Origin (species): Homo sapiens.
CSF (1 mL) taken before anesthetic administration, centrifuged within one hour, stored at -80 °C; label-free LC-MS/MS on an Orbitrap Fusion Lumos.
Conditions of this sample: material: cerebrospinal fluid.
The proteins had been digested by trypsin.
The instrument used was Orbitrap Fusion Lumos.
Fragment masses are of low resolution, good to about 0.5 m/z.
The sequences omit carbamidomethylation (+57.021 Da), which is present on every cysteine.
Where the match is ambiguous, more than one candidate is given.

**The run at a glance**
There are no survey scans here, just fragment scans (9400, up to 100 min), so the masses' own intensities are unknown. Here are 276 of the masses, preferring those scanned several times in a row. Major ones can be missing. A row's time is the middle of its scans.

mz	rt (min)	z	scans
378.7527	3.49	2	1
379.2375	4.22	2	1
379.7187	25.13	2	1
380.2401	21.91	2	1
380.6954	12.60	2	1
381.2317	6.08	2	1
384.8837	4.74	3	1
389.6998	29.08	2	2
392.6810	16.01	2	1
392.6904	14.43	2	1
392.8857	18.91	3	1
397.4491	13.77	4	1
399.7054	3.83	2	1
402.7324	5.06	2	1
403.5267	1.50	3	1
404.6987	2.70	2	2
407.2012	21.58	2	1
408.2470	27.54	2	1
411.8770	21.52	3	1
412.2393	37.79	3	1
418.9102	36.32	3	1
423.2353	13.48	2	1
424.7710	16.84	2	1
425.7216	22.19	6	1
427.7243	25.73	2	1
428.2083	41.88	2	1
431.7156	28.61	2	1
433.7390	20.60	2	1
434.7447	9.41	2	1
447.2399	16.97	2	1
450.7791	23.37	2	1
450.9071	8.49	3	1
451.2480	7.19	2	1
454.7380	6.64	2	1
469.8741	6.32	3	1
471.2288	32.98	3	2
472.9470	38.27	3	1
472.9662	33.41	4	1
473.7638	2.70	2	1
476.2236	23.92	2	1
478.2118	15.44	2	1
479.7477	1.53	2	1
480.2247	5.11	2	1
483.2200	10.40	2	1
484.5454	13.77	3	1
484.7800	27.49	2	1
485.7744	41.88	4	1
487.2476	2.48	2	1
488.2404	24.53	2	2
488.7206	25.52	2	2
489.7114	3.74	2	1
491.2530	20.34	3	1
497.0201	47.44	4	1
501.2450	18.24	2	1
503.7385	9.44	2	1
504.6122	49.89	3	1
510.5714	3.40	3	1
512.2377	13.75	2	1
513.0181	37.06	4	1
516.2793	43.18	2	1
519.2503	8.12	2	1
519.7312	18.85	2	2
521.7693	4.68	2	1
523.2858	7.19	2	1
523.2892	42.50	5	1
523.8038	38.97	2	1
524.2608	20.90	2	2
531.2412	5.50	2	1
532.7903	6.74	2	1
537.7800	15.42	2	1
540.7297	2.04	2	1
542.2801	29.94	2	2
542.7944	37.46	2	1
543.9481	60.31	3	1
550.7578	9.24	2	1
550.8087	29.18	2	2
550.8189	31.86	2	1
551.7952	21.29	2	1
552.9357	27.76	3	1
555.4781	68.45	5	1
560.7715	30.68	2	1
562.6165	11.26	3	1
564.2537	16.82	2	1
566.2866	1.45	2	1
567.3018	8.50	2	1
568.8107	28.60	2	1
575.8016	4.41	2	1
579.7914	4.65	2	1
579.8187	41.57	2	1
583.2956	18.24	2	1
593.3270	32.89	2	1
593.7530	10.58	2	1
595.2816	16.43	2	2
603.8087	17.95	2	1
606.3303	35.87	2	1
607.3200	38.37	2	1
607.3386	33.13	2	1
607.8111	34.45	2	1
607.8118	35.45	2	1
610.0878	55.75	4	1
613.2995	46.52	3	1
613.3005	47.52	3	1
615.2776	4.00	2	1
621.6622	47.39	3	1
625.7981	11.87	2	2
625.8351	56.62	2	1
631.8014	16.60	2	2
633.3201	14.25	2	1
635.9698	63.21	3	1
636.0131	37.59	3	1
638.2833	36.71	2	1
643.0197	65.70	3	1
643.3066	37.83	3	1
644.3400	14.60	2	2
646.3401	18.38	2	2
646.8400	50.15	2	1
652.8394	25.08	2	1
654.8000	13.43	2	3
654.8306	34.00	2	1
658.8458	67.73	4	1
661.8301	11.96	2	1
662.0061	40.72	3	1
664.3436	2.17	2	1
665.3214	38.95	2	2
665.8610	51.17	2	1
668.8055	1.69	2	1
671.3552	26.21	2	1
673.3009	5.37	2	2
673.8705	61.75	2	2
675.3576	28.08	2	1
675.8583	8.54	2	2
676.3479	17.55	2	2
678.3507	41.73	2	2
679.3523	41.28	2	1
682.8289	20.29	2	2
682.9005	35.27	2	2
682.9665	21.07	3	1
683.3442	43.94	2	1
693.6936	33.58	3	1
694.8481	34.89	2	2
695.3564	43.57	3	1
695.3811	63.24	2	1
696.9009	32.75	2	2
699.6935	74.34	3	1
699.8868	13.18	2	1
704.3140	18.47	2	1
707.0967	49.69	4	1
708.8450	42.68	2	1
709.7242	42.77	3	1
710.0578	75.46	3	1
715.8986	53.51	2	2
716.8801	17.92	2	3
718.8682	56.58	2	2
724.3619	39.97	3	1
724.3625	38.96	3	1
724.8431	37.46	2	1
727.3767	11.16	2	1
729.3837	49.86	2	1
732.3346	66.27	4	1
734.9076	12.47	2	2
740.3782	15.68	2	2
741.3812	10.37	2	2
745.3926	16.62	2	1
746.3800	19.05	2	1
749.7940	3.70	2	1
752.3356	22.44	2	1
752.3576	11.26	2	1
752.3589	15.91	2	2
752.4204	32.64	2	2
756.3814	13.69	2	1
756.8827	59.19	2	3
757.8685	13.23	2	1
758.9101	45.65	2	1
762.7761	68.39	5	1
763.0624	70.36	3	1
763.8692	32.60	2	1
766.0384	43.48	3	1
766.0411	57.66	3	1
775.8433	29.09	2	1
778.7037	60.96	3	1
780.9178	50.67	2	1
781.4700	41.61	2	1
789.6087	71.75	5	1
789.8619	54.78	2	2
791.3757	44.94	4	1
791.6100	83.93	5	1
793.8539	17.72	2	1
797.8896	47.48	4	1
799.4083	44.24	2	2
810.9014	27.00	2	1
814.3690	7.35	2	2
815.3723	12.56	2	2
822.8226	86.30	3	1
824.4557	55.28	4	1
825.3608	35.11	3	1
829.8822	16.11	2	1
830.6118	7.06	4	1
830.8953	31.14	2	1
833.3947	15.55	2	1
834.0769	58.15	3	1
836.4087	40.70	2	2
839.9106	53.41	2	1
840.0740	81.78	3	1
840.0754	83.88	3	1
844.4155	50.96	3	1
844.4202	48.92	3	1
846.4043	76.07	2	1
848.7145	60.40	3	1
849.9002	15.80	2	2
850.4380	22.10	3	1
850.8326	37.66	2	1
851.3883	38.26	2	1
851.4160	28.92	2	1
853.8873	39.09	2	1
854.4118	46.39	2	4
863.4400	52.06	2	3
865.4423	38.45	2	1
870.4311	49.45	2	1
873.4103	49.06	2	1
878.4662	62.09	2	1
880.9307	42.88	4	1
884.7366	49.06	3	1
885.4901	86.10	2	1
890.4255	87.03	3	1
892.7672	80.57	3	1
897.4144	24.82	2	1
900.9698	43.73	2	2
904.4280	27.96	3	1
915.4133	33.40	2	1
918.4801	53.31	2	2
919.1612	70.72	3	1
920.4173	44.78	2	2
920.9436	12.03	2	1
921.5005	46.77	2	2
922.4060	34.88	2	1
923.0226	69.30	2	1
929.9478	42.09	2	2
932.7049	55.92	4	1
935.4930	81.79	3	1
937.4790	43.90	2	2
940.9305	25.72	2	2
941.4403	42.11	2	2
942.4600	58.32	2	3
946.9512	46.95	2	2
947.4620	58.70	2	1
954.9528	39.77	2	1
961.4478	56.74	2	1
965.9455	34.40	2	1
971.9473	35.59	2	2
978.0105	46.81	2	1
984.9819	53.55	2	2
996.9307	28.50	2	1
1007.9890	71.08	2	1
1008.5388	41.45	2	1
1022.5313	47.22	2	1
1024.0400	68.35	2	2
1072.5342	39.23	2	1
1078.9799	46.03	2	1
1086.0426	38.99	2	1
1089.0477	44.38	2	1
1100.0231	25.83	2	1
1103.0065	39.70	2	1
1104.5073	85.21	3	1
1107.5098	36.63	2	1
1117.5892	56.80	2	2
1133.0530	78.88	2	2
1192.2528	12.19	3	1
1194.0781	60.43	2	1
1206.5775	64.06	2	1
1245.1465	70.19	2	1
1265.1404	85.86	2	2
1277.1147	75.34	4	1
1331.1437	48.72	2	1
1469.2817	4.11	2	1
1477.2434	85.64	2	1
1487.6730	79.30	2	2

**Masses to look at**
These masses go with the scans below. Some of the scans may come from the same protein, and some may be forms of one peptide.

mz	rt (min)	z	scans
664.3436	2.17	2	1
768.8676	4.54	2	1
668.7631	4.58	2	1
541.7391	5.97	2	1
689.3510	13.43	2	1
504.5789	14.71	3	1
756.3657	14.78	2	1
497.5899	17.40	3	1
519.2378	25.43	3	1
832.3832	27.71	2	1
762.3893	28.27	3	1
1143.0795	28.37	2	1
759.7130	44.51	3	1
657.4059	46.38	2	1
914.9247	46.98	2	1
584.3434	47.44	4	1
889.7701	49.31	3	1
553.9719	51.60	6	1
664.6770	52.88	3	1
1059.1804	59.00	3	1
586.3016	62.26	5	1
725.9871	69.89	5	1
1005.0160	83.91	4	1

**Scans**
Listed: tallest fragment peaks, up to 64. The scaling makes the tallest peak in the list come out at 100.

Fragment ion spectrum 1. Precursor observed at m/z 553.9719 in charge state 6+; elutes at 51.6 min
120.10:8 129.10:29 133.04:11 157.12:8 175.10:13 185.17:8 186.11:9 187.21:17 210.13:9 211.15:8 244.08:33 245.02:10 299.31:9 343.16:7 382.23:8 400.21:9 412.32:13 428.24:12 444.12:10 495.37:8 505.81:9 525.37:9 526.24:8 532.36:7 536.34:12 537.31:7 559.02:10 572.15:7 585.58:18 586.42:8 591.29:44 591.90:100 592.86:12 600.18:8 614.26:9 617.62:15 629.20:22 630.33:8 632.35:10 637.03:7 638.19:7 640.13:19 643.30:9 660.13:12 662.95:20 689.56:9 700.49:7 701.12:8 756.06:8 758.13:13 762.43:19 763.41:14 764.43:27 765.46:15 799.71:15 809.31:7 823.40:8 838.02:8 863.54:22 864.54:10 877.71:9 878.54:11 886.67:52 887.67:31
Putative peptide: IAGDAPLQGVLGGALTIPCHVHYLRPPPSRR
Assignment confidence: 99%
Peaks accounted for: 157.12 a2 or y1-H2O; 175.10 y1; 185.17 b2; 400.21 y3-H2O or a5; 428.24 b5; 525.37 b6; 629.20 y15 3+; 638.19 b7; 640.13 y10 2+; 662.95 y16 3+; 689.56 y11 2+; 700.49 y17 3+; 758.13 y12 2+; 762.43 y20 3+; 823.40 b9; 838.02 y13 2+; 886.67 y14 2+

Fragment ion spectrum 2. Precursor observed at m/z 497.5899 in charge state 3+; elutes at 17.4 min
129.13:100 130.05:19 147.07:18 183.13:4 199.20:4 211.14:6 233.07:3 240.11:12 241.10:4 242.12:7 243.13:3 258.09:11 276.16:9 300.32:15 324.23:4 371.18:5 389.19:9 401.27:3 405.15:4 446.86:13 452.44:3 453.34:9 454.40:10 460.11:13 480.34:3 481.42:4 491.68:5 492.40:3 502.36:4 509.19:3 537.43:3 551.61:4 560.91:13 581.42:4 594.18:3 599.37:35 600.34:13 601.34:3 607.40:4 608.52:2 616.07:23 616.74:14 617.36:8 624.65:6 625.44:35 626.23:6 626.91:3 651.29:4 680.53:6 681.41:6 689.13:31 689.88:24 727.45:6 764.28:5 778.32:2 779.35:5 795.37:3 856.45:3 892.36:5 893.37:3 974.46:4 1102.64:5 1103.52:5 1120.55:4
Putative peptide: QEIMTLKEEQNK
Assignment confidence: 99%
Peaks accounted for: 129.13 y1-H2O; 147.07 y1; 240.11 b2-H2O; 258.09 b2; 389.19 y3; 502.36 b4; 560.91 y9 2+; 616.07 b10 2+; 617.36 y10 2+; 1120.55 y9

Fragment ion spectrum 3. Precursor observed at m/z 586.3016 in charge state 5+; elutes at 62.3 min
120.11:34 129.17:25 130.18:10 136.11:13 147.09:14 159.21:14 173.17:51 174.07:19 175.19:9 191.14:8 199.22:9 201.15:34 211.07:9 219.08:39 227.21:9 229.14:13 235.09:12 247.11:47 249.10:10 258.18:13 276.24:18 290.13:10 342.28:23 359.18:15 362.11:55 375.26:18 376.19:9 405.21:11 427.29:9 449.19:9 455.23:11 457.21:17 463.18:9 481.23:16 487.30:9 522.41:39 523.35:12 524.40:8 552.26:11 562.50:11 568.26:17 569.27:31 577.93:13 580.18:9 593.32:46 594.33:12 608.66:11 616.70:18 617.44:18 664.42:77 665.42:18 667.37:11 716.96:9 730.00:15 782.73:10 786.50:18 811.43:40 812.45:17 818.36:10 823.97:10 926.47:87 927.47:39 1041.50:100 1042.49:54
Putative peptide: SLEELNLSHNNLMSLPHDLFTPLHR
Assignment confidence: 90%
Peaks accounted for: 120.11 imm(F); 173.17 a2; 201.15 b2; 522.41 y4; 523.35 y4 13C; 568.26 y9 2+; 569.27 b10 2+; 716.96 y12 2+; 782.73 y13 2+ or b14-H2O 2+; 823.97 y21 3+

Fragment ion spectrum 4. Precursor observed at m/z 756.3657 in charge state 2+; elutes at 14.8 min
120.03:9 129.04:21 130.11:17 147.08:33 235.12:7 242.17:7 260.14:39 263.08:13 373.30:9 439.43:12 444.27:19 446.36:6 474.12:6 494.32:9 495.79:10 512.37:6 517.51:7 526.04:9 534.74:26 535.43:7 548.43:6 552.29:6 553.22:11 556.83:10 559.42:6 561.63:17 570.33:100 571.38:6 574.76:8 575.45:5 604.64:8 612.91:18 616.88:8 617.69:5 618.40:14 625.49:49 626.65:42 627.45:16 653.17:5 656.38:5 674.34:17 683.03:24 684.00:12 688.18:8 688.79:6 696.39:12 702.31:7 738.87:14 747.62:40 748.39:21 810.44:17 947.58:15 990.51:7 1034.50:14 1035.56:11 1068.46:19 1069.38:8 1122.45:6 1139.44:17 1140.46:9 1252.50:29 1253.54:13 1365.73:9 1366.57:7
Putative peptide: FDTNSHNHDALLK
Assignment confidence: 99%
Peaks accounted for: 129.04 y1-H2O; 147.08 y1; 235.12 a2; 242.17 y2-H2O; 260.14 y2; 263.08 b2; 373.30 y3; 444.27 y4; 474.12 y8 2+; 534.74 b9 2+; 559.42 y5; 570.33 b10 2+; 574.76 y10 2+; 625.49 y11 2+; 683.03 y12 2+; 696.39 y6; 702.31 b6; 747.62 parent-H2O 2+; 810.44 y7; 947.58 y8; 1034.50 y9; 1035.56 y9 13C; 1068.46 b9; 1069.38 b9 13C; 1122.45 b10-NH3; 1139.44 b10; 1140.46 b10 13C; 1252.50 b11; 1253.54 b11 13C; 1365.73 b12; 1366.57 b12 13C

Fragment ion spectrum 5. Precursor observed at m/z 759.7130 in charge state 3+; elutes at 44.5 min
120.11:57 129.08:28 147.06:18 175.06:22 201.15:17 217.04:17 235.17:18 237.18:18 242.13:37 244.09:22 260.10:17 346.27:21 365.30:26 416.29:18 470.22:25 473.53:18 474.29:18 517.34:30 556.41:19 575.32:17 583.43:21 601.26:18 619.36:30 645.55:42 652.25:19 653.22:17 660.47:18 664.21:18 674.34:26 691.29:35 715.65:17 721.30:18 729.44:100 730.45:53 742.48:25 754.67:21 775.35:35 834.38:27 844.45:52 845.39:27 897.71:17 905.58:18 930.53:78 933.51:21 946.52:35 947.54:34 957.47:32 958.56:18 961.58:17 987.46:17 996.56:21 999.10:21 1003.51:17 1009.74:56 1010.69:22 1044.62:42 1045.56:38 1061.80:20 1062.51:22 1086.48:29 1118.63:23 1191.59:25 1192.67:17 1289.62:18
Putative peptide: GTTPESNKDGVFSLDPDTGVIK
Assignment confidence: 99%
Peaks accounted for: 120.11 imm(F); 129.08 y1-H2O; 147.06 y1; 242.13 b3-H2O or y2-H2O; 260.10 b3; 365.30 y7 2+; 416.29 y4; 517.34 y5; 674.34 y13 2+; 729.44 y7; 730.45 y7 13C; 775.35 b15 2+; 844.45 y8; 845.39 y8 13C; 930.53 b9; 957.47 y9; 958.56 y9 13C; 987.46 b10; 1009.74 y19 2+ or b20 2+; 1044.62 y10; 1086.48 b11; 1191.59 y11; 1192.67 y11 13C

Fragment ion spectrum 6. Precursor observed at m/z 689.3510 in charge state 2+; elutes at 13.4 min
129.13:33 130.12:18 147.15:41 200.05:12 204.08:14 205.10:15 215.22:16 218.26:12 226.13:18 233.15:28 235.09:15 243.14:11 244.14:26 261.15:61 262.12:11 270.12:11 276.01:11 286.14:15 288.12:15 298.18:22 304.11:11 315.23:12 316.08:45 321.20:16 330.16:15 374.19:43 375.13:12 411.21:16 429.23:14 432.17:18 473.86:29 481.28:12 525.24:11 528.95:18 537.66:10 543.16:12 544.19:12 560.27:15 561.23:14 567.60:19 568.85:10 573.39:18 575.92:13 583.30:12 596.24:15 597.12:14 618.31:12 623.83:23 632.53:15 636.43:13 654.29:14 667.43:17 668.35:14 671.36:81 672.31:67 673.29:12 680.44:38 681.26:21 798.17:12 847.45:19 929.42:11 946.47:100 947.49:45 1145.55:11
Putative peptide: MTAQPGRPFGSTK
Assignment confidence: 99%
Peaks accounted for: 129.13 y1-H2O; 147.15 y1; 205.10 a2; 215.22 b2-H2O; 233.15 b2; 276.01 a3; 286.14 b3-H2O; 304.11 b3; 374.19 y4-H2O; 375.13 y4-H2O 13C; 432.17 b4; 473.86 y9 2+; 573.39 y11 2+; 618.31 y6-H2O; 623.83 y12 2+; 636.43 y6; 680.44 parent-H2O 2+; 946.47 y9; 947.49 y9 13C; 1145.55 y11

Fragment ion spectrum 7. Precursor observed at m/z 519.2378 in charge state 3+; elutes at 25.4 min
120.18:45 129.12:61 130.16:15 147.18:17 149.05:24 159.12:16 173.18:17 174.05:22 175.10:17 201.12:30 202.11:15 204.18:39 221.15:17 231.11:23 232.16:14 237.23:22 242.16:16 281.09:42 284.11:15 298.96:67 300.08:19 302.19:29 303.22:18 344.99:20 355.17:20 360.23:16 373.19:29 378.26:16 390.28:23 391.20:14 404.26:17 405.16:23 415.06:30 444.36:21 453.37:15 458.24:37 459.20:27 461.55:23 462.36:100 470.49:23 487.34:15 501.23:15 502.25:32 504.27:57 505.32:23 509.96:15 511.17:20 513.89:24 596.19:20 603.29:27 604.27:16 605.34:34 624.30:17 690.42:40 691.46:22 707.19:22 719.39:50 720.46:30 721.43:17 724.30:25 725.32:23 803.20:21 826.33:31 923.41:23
Putative peptide: QSSTAASSSSSANSGAR
Assignment confidence: 99%
Peaks accounted for: 373.19 y4-NH3; 390.28 y4; 404.26 b4 or b9 2+; 462.36 y10 2+; 504.27 y5; 505.32 y5 13C; 923.41 y10

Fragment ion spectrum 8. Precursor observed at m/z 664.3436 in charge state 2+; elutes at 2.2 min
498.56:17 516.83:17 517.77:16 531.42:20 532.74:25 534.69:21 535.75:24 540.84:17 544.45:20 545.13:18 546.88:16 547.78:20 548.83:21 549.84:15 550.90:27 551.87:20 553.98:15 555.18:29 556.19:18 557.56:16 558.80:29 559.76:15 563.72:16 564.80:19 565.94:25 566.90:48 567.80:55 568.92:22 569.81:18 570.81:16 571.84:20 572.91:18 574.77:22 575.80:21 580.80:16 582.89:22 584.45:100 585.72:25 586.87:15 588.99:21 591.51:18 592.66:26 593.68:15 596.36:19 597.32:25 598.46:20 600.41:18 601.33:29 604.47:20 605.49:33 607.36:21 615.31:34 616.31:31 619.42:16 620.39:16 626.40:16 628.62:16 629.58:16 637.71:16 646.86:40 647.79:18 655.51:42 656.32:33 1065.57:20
Putative peptide: VRKPMDHESTK
Assignment confidence: 90%
Peaks accounted for: 601.33 y5; 615.31 y10 2+; 655.51 parent-H2O 2+

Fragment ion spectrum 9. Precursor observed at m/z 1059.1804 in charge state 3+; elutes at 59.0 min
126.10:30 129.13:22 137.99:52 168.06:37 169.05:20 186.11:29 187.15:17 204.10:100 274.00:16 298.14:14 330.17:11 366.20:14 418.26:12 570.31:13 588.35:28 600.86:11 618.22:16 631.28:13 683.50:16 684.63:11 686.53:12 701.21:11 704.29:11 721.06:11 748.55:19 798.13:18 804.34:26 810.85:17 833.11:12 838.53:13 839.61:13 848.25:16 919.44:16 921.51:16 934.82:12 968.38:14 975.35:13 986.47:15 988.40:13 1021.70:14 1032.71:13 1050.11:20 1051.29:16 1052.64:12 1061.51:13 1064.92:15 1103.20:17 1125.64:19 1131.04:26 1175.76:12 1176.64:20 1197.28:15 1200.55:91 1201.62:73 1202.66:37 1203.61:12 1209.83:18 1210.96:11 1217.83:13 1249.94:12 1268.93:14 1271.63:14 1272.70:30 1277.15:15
Putative peptide: AANDQGEAVKDVTLTVEYAPALDSVGCPER
Assignment confidence: 90%
Peaks accounted for: 600.86 y11 2+; 618.22 y5; 748.55 b15-H2O 2+; 798.13 b16-H2O 2+; 804.34 y7; 919.44 y8; 988.40 b19 2+; 1200.55 y11; 1201.62 y11 13C; 1271.63 y12

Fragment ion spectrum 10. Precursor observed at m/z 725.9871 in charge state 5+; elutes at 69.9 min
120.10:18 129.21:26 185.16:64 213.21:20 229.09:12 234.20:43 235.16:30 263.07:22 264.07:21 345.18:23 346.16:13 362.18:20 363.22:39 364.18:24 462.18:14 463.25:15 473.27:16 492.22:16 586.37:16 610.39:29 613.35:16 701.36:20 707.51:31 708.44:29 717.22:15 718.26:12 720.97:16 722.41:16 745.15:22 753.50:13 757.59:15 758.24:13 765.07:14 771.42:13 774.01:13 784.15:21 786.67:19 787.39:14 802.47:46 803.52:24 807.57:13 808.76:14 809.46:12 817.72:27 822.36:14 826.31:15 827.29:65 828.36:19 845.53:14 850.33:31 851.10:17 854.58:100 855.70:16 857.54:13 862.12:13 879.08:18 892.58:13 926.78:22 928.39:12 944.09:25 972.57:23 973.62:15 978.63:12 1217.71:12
Putative peptide: LVNGQSHISLSKAEFQDALEKLNMGITDLQGLR
Assignment confidence: 90%
Peaks accounted for: 120.10 imm(F); 185.16 a2; 213.21 b2; 345.18 y3; 473.27 y4; 586.37 y5; 701.36 y6; 802.47 y7; 803.52 y7 13C; 926.78 y25 3+; 928.39 b17 2+; 944.09 y17 2+; 972.57 y9; 973.62 y9 13C; 1217.71 y11

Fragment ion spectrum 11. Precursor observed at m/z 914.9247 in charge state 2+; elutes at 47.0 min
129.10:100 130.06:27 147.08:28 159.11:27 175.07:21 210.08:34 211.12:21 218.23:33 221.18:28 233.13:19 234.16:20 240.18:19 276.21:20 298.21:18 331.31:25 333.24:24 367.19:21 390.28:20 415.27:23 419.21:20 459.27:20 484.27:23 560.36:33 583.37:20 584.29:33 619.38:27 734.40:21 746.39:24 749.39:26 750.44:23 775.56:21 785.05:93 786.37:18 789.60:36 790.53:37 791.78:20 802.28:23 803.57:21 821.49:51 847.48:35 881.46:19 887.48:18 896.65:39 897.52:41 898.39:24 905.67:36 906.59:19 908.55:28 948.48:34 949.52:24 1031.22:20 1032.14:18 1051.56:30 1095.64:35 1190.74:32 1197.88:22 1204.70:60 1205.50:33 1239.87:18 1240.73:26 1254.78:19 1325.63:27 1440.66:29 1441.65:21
Putative peptide: MEKDDDFTTWTQLAK
Assignment confidence: 99%
Peaks accounted for: 129.10 y1-H2O; 147.08 y1; 159.11 imm(W); 218.23 y2; 233.13 a2; 331.31 y3; 415.27 y7-H2O 2+; 459.27 y4; 560.36 y5; 619.38 b5; 734.40 b6; 746.39 y6; 785.05 y13 2+; 847.48 y7; 881.46 b7; 905.67 parent-H2O 2+; 948.48 y8; 949.52 y8 13C; 1095.64 y9; 1325.63 y11; 1440.66 y12; 1441.65 y12 13C

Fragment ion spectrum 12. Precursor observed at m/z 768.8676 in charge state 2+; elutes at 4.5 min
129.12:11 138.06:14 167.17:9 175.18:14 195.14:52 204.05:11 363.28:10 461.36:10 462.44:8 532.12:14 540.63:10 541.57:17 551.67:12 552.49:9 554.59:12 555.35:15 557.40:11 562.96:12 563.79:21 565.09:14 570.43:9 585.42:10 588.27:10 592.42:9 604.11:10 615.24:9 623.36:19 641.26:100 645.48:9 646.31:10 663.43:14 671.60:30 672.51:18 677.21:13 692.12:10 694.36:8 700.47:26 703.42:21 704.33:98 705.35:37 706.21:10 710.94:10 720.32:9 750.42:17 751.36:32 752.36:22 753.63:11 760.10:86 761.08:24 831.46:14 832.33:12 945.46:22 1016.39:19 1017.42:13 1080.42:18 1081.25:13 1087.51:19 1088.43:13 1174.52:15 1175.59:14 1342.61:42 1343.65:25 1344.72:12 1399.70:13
Putative peptide: HGPASAANANNAGAASR
Assignment confidence: 99%
Peaks accounted for: 175.18 y1; 195.14 b2; 363.28 b4; 461.36 y5; 532.12 y6; 623.36 y14 2+; 646.31 y7; 671.60 y15 2+; 700.47 y16 2+; 760.10 parent-H2O 2+; 831.46 y9; 945.46 y10; 1016.39 y11; 1017.42 y11 13C; 1087.51 y12; 1088.43 y12 13C; 1174.52 y13; 1175.59 y13 13C; 1342.61 y15; 1343.65 y15 13C; 1399.70 y16

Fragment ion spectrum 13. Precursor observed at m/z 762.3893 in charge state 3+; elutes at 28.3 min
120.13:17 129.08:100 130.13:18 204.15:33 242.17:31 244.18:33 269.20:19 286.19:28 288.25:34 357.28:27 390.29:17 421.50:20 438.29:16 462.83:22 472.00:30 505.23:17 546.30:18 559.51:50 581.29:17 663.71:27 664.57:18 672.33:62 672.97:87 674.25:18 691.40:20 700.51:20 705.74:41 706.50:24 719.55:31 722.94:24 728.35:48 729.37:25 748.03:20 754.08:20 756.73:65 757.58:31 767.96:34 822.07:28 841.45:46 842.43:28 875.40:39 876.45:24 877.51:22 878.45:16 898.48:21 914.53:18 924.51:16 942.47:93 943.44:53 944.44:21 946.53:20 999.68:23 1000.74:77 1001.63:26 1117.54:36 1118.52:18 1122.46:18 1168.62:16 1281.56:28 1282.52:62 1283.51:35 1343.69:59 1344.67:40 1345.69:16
Putative peptide: ERPPTFLTPEGNASNKEELR
Assignment confidence: 99%
Peaks accounted for: 120.13 imm(F); 269.20 b2-NH3; 286.19 b2; 288.25 y2; 421.50 b7 2+; 438.29 y7 2+; 472.00 b8 2+; 546.30 y4; 559.51 y10 2+; 581.29 b5; 672.33 y12 2+; 674.25 y5; 705.74 b13 2+; 719.55 y19 3+; 722.94 y13 2+; 728.35 b6; 729.37 b6 13C; 756.73 parent-H2O 3+; 841.45 b7; 842.43 b7 13C; 875.40 y7; 876.45 y7 13C; 914.53 a8; 924.51 b8-H2O; 942.47 b8; 943.44 b8 13C; 946.53 y8; 999.68 b18 2+; 1000.74 y18 2+; 1117.54 y10; 1118.52 y10 13C; 1168.62 b10; 1343.69 y12; 1344.67 y12 13C

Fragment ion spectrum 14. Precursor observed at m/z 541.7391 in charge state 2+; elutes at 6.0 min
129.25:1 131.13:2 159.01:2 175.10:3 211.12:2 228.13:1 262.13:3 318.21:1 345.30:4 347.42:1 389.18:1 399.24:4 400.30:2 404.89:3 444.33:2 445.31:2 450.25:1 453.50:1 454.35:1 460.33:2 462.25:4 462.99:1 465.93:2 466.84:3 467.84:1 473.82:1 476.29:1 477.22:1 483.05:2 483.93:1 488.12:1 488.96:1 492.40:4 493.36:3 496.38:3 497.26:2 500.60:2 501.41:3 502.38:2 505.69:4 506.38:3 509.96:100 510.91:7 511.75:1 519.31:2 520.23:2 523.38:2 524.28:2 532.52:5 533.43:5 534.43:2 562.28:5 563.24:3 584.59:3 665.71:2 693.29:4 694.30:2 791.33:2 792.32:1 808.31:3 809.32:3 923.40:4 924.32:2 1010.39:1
Putative peptide: ARM[+15.9949]EEMGSR
Assignment confidence: 50%
Alternative assignments: ARMEEM[+15.9949]GSR, probability 40%
The peaks do not settle the modification site.
Fragments explained for the leading candidate: 175.10 y1; 211.12 b2-NH3; 262.13 y2; 506.38 y8 2+; 562.28 y5-NH3

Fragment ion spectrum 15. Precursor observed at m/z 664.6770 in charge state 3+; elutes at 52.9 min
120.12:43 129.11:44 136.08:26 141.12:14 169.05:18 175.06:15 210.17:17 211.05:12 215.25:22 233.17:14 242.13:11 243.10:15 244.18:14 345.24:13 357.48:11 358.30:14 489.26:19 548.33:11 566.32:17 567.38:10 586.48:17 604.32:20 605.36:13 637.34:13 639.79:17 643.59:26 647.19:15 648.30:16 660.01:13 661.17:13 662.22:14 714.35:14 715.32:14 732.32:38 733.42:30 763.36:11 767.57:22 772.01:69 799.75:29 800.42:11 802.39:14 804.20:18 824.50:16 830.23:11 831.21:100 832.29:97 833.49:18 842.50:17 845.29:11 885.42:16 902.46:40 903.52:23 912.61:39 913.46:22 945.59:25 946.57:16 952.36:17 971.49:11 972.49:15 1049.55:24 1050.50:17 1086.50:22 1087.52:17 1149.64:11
Putative peptide: no confident match

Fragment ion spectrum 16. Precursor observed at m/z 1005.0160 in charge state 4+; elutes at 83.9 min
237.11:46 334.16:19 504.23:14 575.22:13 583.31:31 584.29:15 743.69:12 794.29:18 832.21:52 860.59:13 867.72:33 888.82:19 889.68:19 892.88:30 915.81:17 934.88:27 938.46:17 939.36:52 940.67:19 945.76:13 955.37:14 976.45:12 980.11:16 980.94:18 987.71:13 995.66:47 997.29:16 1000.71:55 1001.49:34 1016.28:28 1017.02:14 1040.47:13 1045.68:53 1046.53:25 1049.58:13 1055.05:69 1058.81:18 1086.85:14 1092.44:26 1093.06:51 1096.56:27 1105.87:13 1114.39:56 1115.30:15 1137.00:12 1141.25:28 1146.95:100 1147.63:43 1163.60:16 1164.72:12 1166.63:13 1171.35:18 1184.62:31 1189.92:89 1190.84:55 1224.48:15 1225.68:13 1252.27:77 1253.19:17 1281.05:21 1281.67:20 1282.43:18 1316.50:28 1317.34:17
Putative peptide: TYSVEYLDSSKLAGYLHTLVQNLVNNGYVRDETVR
Assignment confidence: 99%
Peaks accounted for: 237.11 a2; 334.16 b3-H2O; 504.23 y4; 915.81 y24 3+; 938.46 y16 2+; 1000.71 parent-H2O 4+; 1040.47 b9-H2O; 1045.68 y18 2+; 1092.44 y29 3+; 1114.39 y19 2+; 1146.95 y30 3+; 1189.92 y31 3+; 1252.27 y21 2+; 1281.05 y22 2+; 1316.50 y23 2+

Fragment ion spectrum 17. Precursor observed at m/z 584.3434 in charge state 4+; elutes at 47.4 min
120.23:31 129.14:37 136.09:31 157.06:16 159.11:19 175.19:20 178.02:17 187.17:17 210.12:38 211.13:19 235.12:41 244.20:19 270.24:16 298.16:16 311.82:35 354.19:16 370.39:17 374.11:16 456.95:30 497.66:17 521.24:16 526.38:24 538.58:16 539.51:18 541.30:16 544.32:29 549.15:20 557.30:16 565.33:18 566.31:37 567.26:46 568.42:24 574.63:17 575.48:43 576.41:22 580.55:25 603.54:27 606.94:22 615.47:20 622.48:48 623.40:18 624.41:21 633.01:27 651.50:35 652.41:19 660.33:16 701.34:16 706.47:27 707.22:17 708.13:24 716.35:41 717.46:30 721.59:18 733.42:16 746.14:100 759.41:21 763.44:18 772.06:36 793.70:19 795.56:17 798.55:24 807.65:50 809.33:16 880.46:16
Putative peptide: RRLALENYITALQAVPPRPR
Assignment confidence: 99%
Peaks accounted for: 129.14 a1; 136.09 imm(Y); 157.06 y1-H2O or b2 2+; 175.19 y1; 311.82 y5 2+; 370.39 b6 2+; 565.33 b9 2+; 603.54 y11 2+; 622.48 y5; 623.40 y5 13C; 651.50 b11 2+; 708.13 b12 2+; 721.59 y6; 772.06 b13 2+; 798.55 y14 2+ or b14-H2O 2+; 807.65 b14 2+

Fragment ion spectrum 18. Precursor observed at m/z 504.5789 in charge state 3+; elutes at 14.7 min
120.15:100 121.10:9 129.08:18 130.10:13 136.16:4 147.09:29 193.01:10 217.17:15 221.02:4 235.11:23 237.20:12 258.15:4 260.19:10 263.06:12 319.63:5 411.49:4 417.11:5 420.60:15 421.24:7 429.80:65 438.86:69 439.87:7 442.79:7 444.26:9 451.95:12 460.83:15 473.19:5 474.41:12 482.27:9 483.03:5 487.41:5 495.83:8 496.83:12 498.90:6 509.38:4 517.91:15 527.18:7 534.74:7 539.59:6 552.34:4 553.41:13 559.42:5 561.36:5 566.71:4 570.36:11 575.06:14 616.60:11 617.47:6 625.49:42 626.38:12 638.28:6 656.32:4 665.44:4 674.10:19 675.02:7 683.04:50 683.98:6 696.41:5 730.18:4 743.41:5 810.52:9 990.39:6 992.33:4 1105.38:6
Same neutral mass as scan 4, at another charge and at about the same time. The peaks in common include scan 4's y4, y5, y6, y7, y8 2+, y10 2+, y11 2+ and y12 2+.
Putative peptide: FDTNSHNHDALLK
Assignment confidence: 99%
Peaks accounted for: 120.15 imm(F); 129.08 y1-H2O; 147.09 y1; 235.11 a2; 260.19 y2; 263.06 b2; 444.26 y4; 474.41 y8 2+; 517.91 y9 2+; 534.74 b9 2+; 559.42 y5; 561.36 b10-H2O 2+; 570.36 b10 2+; 575.06 y10 2+; 625.49 y11 2+; 683.04 y12 2+; 696.41 y6; 810.52 y7

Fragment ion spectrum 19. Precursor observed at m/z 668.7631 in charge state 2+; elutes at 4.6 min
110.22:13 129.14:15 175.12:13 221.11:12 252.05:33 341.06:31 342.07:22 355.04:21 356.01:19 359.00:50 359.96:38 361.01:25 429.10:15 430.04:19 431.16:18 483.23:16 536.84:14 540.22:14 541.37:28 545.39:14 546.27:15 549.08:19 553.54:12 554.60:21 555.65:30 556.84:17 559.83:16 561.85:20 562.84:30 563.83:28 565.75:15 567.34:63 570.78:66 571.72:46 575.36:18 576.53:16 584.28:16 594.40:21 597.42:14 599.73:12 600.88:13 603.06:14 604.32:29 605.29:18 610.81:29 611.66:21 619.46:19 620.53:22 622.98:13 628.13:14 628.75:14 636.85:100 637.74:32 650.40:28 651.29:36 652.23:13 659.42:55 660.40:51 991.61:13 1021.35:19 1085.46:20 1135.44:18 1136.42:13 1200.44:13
Putative peptide: HNCM[+15.9949]ENSICR
Assignment confidence: 60%
Peaks accounted for: 175.12 y1; 252.05 b2; 659.42 parent-H2O 2+; 1085.46 y8

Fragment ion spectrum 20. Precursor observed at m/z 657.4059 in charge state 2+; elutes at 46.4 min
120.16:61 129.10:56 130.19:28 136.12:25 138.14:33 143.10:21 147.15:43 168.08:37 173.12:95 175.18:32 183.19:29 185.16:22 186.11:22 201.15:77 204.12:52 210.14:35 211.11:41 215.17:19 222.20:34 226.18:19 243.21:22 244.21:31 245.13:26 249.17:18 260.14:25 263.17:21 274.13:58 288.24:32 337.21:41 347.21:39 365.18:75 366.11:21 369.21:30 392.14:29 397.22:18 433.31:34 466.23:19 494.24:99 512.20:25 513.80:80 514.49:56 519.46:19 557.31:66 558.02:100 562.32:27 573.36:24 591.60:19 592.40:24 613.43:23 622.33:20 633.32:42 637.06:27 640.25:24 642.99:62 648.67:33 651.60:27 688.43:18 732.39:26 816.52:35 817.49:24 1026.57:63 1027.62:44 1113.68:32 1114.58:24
Putative peptide: SLSPIKDIISLK
Assignment confidence: 99%
Peaks accounted for: 129.10 y1-H2O; 147.15 y1; 173.12 a2; 183.19 b2-H2O; 201.15 b2; 243.21 y2-NH3; 260.14 a3 or y2; 288.24 b3; 347.21 y3; 513.80 y9 2+; 557.31 y10 2+; 573.36 y5; 648.67 parent-H2O 2+; 688.43 y6; 816.52 y7; 1026.57 y9; 1027.62 y9 13C; 1113.68 y10; 1114.58 y10 13C

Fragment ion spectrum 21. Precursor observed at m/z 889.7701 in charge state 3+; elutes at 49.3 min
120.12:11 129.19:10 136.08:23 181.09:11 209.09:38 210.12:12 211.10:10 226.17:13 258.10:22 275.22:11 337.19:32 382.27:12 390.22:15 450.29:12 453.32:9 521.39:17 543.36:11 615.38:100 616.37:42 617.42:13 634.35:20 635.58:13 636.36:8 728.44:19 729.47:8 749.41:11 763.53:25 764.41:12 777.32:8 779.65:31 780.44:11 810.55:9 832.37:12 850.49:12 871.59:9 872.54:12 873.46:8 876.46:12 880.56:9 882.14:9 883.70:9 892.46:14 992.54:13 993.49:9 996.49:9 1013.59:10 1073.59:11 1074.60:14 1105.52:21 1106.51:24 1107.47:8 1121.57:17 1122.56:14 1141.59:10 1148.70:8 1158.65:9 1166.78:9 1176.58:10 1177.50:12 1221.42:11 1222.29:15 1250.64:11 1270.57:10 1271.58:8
Putative peptide: AHQLAIDTYQEFEETYIPKDQK
Assignment confidence: 99%
Peaks accounted for: 120.12 imm(F); 136.08 imm(Y); 181.09 a2; 209.09 b2; 275.22 y2; 337.19 b3; 390.22 y3; 450.29 b4; 521.39 b5; 615.38 y5; 616.37 y5 13C; 634.35 b6; 728.44 y6; 729.47 y6 13C; 749.41 b7; 850.49 b8; 992.54 y8; 993.49 y8 13C; 996.49 b9-NH3; 1013.59 b9; 1121.57 y9; 1122.56 y9 13C; 1141.59 b10; 1250.64 y10; 1270.57 b11; 1271.58 b11 13C

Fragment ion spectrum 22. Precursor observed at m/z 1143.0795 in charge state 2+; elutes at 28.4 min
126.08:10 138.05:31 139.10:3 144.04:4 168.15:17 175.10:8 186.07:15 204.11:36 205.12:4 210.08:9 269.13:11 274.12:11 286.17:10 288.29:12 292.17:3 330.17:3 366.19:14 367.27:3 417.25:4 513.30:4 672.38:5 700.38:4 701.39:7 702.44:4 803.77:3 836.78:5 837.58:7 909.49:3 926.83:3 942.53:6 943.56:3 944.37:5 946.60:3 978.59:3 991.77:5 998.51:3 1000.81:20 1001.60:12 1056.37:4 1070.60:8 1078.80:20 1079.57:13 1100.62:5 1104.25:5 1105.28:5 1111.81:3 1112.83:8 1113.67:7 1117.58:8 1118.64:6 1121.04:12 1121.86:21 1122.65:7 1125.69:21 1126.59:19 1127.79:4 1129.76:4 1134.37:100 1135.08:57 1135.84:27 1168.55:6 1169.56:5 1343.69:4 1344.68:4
The same neutral mass as scan 13, in a different charge state and at about the same time. Shared peaks include that scan's b8, b10, y2, y8, y10, y12, y12 2+ and y18 2+.
Putative peptide: ERPPTFLTPEGNASNKEELR
Assignment confidence: 90%
Peaks accounted for: 175.10 y1; 269.13 b2-NH3; 286.17 b2; 288.29 y2; 366.19 b3-NH3; 367.27 b3-NH3 13C; 417.25 y3; 672.38 y12 2+; 700.38 a6; 942.53 b8; 943.56 b8 13C; 946.60 y8; 1000.81 y18 2+; 1078.80 y19 2+; 1100.62 y10-NH3; 1117.58 y10; 1118.64 y10 13C; 1134.37 parent-H2O 2+; 1168.55 b10; 1169.56 b10 13C; 1343.69 y12; 1344.68 y12 13C

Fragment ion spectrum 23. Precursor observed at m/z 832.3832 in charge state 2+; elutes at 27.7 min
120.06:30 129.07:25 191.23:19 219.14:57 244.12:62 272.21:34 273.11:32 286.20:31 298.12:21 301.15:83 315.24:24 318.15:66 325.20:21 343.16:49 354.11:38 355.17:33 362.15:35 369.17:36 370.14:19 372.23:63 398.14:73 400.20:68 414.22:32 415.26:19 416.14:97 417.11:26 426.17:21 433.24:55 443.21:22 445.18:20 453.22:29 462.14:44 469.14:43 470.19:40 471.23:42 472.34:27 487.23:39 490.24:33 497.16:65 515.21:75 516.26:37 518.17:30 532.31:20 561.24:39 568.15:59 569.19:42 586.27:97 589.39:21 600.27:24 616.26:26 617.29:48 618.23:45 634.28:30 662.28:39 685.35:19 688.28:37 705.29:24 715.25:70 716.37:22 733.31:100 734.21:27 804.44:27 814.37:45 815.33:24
Putative peptide: DGARCGFEEGGAGPRK
Assignment confidence: 90%
Peaks accounted for: 120.06 imm(F); 129.07 y1-H2O; 244.12 b3; 400.20 y3 or b4; 532.31 a5; 589.39 a6; 600.27 b6-NH3; 617.29 b6

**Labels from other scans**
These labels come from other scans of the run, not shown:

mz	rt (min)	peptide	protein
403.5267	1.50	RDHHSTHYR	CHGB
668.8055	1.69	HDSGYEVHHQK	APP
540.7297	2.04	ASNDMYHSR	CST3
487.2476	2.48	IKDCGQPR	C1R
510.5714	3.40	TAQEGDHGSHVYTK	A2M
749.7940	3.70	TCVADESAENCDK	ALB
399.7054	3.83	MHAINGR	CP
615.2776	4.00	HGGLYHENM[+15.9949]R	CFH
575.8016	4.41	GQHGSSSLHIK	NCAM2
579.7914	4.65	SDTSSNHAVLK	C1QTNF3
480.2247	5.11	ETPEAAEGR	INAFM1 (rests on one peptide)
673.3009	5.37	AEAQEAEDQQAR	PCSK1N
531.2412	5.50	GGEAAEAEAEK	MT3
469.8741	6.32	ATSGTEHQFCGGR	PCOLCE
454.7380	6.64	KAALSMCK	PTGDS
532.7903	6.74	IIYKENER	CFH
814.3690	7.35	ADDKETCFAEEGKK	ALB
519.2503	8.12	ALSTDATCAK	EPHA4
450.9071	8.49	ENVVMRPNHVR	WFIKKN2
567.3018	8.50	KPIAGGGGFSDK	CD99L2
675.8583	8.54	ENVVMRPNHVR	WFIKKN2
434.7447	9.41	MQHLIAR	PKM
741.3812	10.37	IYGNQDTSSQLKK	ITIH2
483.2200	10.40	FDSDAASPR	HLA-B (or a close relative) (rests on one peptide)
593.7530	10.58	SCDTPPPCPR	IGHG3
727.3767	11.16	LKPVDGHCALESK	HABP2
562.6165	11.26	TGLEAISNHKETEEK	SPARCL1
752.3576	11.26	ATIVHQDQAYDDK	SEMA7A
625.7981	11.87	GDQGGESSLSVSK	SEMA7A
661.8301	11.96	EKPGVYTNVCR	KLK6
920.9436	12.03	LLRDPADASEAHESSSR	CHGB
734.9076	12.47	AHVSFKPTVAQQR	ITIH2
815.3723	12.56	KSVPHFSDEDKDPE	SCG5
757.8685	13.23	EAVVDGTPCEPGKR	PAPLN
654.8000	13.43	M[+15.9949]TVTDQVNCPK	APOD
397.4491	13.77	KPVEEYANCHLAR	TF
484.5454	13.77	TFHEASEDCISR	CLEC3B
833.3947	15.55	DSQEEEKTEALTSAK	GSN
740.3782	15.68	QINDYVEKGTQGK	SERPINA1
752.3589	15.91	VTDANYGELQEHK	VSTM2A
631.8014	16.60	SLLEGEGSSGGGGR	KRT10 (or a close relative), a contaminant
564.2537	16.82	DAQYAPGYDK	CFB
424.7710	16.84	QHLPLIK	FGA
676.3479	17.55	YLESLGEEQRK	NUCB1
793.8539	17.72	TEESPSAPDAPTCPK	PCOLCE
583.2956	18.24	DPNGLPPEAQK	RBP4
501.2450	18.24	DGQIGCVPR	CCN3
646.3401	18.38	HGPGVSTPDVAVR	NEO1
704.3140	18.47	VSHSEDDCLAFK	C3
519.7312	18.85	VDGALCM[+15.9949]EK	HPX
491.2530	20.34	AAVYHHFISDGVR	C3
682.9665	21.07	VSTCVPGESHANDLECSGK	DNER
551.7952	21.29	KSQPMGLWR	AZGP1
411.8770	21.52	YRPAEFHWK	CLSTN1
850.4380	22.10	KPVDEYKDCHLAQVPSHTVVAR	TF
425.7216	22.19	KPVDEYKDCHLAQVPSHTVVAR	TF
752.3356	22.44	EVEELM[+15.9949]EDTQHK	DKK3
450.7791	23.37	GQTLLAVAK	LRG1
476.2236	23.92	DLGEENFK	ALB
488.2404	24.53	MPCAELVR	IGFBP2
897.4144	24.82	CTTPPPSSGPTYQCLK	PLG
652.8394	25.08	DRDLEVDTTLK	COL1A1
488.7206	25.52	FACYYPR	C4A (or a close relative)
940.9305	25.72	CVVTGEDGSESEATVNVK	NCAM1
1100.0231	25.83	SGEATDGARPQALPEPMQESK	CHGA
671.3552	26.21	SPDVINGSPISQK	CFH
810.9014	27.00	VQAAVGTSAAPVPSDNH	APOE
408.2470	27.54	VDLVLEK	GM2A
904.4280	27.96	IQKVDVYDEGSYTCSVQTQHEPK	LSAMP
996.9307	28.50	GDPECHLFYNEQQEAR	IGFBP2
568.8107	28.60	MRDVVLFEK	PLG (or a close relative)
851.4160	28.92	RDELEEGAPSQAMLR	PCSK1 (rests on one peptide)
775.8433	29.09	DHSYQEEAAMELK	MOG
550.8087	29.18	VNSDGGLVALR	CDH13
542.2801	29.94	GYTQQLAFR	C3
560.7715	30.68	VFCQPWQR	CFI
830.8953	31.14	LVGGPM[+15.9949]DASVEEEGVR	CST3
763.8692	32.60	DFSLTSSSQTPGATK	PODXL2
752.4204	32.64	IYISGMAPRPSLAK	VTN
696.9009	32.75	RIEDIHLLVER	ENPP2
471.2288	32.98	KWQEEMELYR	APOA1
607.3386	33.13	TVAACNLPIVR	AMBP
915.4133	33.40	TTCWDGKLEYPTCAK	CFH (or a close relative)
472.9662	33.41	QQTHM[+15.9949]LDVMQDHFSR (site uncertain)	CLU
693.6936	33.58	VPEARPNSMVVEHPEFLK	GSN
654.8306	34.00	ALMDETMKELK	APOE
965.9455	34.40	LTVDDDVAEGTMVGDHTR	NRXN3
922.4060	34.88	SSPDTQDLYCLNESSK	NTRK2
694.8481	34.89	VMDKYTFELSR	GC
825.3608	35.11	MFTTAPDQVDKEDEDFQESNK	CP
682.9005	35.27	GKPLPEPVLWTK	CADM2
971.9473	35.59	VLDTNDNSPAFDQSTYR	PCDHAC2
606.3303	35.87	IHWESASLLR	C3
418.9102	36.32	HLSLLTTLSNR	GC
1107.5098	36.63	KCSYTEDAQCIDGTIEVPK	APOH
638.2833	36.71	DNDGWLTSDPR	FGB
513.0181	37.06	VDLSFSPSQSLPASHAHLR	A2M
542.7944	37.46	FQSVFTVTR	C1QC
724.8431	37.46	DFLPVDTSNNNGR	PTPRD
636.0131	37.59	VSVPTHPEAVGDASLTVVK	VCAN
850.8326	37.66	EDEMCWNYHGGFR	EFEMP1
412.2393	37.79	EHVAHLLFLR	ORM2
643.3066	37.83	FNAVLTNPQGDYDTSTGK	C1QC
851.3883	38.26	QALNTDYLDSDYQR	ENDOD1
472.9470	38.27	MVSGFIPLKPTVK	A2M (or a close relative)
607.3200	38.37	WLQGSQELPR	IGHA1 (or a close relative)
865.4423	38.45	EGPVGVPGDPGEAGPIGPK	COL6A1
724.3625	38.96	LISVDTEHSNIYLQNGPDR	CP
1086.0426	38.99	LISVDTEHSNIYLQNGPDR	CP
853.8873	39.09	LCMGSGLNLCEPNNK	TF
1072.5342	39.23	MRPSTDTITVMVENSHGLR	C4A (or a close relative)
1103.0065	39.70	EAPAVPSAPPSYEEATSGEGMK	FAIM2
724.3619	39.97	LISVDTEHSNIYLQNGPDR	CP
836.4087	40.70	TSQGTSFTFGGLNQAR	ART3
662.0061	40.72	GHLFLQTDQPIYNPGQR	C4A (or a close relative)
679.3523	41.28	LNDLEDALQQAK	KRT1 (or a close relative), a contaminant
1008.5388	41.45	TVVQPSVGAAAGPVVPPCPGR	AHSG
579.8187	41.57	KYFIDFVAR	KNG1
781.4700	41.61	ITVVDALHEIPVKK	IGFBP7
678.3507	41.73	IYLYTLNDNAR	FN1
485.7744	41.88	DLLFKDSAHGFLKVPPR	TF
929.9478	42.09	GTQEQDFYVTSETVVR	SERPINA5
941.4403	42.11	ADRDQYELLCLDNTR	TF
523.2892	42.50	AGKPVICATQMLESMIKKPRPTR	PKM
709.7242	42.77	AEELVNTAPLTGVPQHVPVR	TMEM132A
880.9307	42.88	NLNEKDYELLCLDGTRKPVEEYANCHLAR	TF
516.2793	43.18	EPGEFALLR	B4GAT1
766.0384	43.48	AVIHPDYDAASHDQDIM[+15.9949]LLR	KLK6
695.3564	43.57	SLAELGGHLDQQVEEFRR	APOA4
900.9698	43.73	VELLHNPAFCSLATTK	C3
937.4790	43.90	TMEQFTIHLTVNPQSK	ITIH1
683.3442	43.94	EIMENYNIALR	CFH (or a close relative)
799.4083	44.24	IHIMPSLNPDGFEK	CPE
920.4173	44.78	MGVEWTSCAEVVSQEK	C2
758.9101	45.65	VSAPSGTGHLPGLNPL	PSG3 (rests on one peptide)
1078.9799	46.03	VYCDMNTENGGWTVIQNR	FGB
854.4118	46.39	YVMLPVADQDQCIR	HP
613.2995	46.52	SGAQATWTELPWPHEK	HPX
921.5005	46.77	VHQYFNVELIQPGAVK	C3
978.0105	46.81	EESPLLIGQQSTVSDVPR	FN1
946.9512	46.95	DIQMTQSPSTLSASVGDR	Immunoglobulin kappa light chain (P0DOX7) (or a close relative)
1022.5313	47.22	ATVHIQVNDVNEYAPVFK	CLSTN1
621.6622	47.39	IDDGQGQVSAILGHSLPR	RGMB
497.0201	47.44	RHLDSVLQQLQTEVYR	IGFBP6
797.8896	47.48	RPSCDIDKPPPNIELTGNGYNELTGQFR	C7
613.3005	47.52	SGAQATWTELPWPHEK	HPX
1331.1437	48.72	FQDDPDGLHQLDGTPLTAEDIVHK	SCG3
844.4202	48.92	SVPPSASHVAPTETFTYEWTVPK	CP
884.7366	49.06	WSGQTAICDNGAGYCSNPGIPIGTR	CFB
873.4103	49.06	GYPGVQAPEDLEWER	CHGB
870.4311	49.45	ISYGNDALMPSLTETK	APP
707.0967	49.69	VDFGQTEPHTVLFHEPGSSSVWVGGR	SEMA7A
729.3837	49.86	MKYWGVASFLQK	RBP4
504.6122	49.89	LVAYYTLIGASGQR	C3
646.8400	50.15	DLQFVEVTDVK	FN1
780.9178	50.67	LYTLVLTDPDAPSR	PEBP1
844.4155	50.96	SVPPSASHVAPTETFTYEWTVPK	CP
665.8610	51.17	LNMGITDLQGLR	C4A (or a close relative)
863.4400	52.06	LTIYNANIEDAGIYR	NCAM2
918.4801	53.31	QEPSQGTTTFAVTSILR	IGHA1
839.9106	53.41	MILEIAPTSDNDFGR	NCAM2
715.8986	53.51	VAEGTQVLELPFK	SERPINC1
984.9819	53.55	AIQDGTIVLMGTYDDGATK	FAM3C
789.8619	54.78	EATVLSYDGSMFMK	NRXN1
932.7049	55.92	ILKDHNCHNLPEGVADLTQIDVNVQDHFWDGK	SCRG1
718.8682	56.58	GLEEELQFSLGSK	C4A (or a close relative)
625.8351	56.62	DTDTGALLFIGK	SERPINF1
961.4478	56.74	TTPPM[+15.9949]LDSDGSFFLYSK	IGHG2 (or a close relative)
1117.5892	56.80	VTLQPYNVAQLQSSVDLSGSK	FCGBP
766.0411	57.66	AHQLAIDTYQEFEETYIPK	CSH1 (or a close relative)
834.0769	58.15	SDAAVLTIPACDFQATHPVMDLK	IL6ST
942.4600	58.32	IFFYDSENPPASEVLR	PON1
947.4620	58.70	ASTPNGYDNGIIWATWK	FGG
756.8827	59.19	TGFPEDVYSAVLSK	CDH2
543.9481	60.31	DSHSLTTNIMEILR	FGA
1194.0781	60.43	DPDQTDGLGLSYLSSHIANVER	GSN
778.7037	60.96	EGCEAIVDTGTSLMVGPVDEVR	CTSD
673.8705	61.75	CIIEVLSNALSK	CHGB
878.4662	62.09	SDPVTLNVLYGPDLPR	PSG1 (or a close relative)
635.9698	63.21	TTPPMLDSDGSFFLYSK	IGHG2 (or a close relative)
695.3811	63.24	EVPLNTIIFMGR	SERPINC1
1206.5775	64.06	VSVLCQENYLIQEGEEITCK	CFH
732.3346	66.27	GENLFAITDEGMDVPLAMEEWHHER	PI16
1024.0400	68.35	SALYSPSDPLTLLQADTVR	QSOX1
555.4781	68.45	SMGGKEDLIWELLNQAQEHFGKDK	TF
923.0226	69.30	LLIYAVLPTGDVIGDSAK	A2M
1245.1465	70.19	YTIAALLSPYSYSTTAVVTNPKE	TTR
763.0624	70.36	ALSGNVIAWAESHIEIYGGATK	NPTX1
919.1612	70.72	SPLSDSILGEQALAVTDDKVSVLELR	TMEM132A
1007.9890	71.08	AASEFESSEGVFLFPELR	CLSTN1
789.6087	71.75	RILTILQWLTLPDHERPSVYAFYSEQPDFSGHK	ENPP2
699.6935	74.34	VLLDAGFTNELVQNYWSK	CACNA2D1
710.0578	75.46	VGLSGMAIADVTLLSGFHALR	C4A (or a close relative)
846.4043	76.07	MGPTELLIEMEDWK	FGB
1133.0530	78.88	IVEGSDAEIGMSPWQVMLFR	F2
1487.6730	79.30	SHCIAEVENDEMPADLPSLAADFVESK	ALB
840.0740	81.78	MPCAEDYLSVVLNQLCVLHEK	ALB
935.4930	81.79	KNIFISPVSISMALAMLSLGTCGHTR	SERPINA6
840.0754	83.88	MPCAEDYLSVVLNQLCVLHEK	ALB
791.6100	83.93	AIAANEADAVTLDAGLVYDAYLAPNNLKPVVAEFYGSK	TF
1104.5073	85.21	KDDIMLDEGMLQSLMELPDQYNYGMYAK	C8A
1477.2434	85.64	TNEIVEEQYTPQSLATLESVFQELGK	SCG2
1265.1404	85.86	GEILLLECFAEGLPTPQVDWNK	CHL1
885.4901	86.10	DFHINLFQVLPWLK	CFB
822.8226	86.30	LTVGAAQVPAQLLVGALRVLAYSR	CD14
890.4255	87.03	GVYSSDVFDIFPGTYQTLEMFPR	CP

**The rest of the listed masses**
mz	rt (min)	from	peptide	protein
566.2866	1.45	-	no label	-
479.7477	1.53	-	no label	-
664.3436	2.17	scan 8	VRKPMDHESTK	FAT2
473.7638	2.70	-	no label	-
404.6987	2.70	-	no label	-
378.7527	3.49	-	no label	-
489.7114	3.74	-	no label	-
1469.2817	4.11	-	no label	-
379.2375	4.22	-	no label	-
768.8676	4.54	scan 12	HGPASAANANNAGAASR	VSTM2B
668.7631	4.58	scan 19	HNCM[+15.9949]ENSICR (uncertain)	NELL2, if the peptide is right
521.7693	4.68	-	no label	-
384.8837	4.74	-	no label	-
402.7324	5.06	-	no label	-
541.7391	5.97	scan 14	ARM[+15.9949]EEMGSR (site uncertain)	APOE
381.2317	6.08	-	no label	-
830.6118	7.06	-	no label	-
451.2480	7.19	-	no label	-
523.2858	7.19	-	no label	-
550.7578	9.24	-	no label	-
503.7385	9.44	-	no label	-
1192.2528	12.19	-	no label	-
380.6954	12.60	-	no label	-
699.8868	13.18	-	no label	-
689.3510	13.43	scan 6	MTAQPGRPFGSTK	SEMA3G
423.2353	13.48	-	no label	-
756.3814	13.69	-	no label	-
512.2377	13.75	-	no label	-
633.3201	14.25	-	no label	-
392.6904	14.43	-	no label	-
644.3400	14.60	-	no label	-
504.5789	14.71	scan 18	FDTNSHNHDALLK	CSH1 (or a close relative)
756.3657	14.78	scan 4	FDTNSHNHDALLK	CSH1 (or a close relative)
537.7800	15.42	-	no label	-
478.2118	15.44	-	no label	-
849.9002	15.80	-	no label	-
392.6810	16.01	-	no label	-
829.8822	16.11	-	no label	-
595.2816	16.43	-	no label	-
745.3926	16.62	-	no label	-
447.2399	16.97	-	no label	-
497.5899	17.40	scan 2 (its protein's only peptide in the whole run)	QEIMTLKEEQNK	CENPF (rests on one peptide)
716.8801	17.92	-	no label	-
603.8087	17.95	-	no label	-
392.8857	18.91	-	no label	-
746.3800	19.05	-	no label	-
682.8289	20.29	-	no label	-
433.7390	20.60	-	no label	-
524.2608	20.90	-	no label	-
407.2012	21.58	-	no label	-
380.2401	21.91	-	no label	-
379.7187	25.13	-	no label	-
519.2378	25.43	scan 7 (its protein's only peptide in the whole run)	QSSTAASSSSSANSGAR	SHISA2 (rests on one peptide)
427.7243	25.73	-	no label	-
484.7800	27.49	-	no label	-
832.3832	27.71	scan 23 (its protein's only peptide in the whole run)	DGARCGFEEGGAGPRK	GIGYF1 (rests on one peptide)
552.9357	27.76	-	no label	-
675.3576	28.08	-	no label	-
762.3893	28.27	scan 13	ERPPTFLTPEGNASNKEELR	NRCAM
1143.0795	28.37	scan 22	ERPPTFLTPEGNASNKEELR	NRCAM
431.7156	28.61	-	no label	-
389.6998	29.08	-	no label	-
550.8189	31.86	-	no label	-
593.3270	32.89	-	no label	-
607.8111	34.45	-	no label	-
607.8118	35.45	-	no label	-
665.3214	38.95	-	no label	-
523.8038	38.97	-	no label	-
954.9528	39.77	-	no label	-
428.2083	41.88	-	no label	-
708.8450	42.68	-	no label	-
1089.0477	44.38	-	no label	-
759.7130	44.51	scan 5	GTTPESNKDGVFSLDPDTGVIK	FAT2
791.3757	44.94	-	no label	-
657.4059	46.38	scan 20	SLSPIKDIISLK	CNTNAP4
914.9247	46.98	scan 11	MEKDDDFTTWTQLAK	POMGNT1
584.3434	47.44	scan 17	RRLALENYITALQAVPPRPR	APP
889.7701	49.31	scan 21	AHQLAIDTYQEFEETYIPKDQK	CSH1 (or a close relative)
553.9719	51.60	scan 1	IAGDAPLQGVLGGALTIPCHVHYLRPPPSRR	BCAN
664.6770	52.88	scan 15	no label	-
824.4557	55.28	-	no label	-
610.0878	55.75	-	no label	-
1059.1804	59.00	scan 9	AANDQGEAVKDVTLTVEYAPALDSVGCPER	ICAM5
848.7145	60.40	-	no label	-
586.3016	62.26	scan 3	SLEELNLSHNNLMSLPHDLFTPLHR	LRRC4B
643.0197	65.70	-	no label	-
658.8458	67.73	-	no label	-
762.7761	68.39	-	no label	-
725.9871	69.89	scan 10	LVNGQSHISLSKAEFQDALEKLNMGITDLQGLR	C4A (or a close relative)
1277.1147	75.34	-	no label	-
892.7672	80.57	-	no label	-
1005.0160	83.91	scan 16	TYSVEYLDSSKLAGYLHTLVQNLVNNGYVRDETVR	LCAT

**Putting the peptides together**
- Scans 4, 18 and 21: 2 peptides of Chorionic somatomammotropin hormone 1 (CSH1, P0DML2). These scans cover residues 46-67 and 172-184 of its 217 residues. Each could also come from a close relative.
- Scans 5 and 8: 2 peptides of Protocadherin Fat 2 (FAT2, Q9NYQ8). These scans cover residues 2729-2761 of its 4349 residues.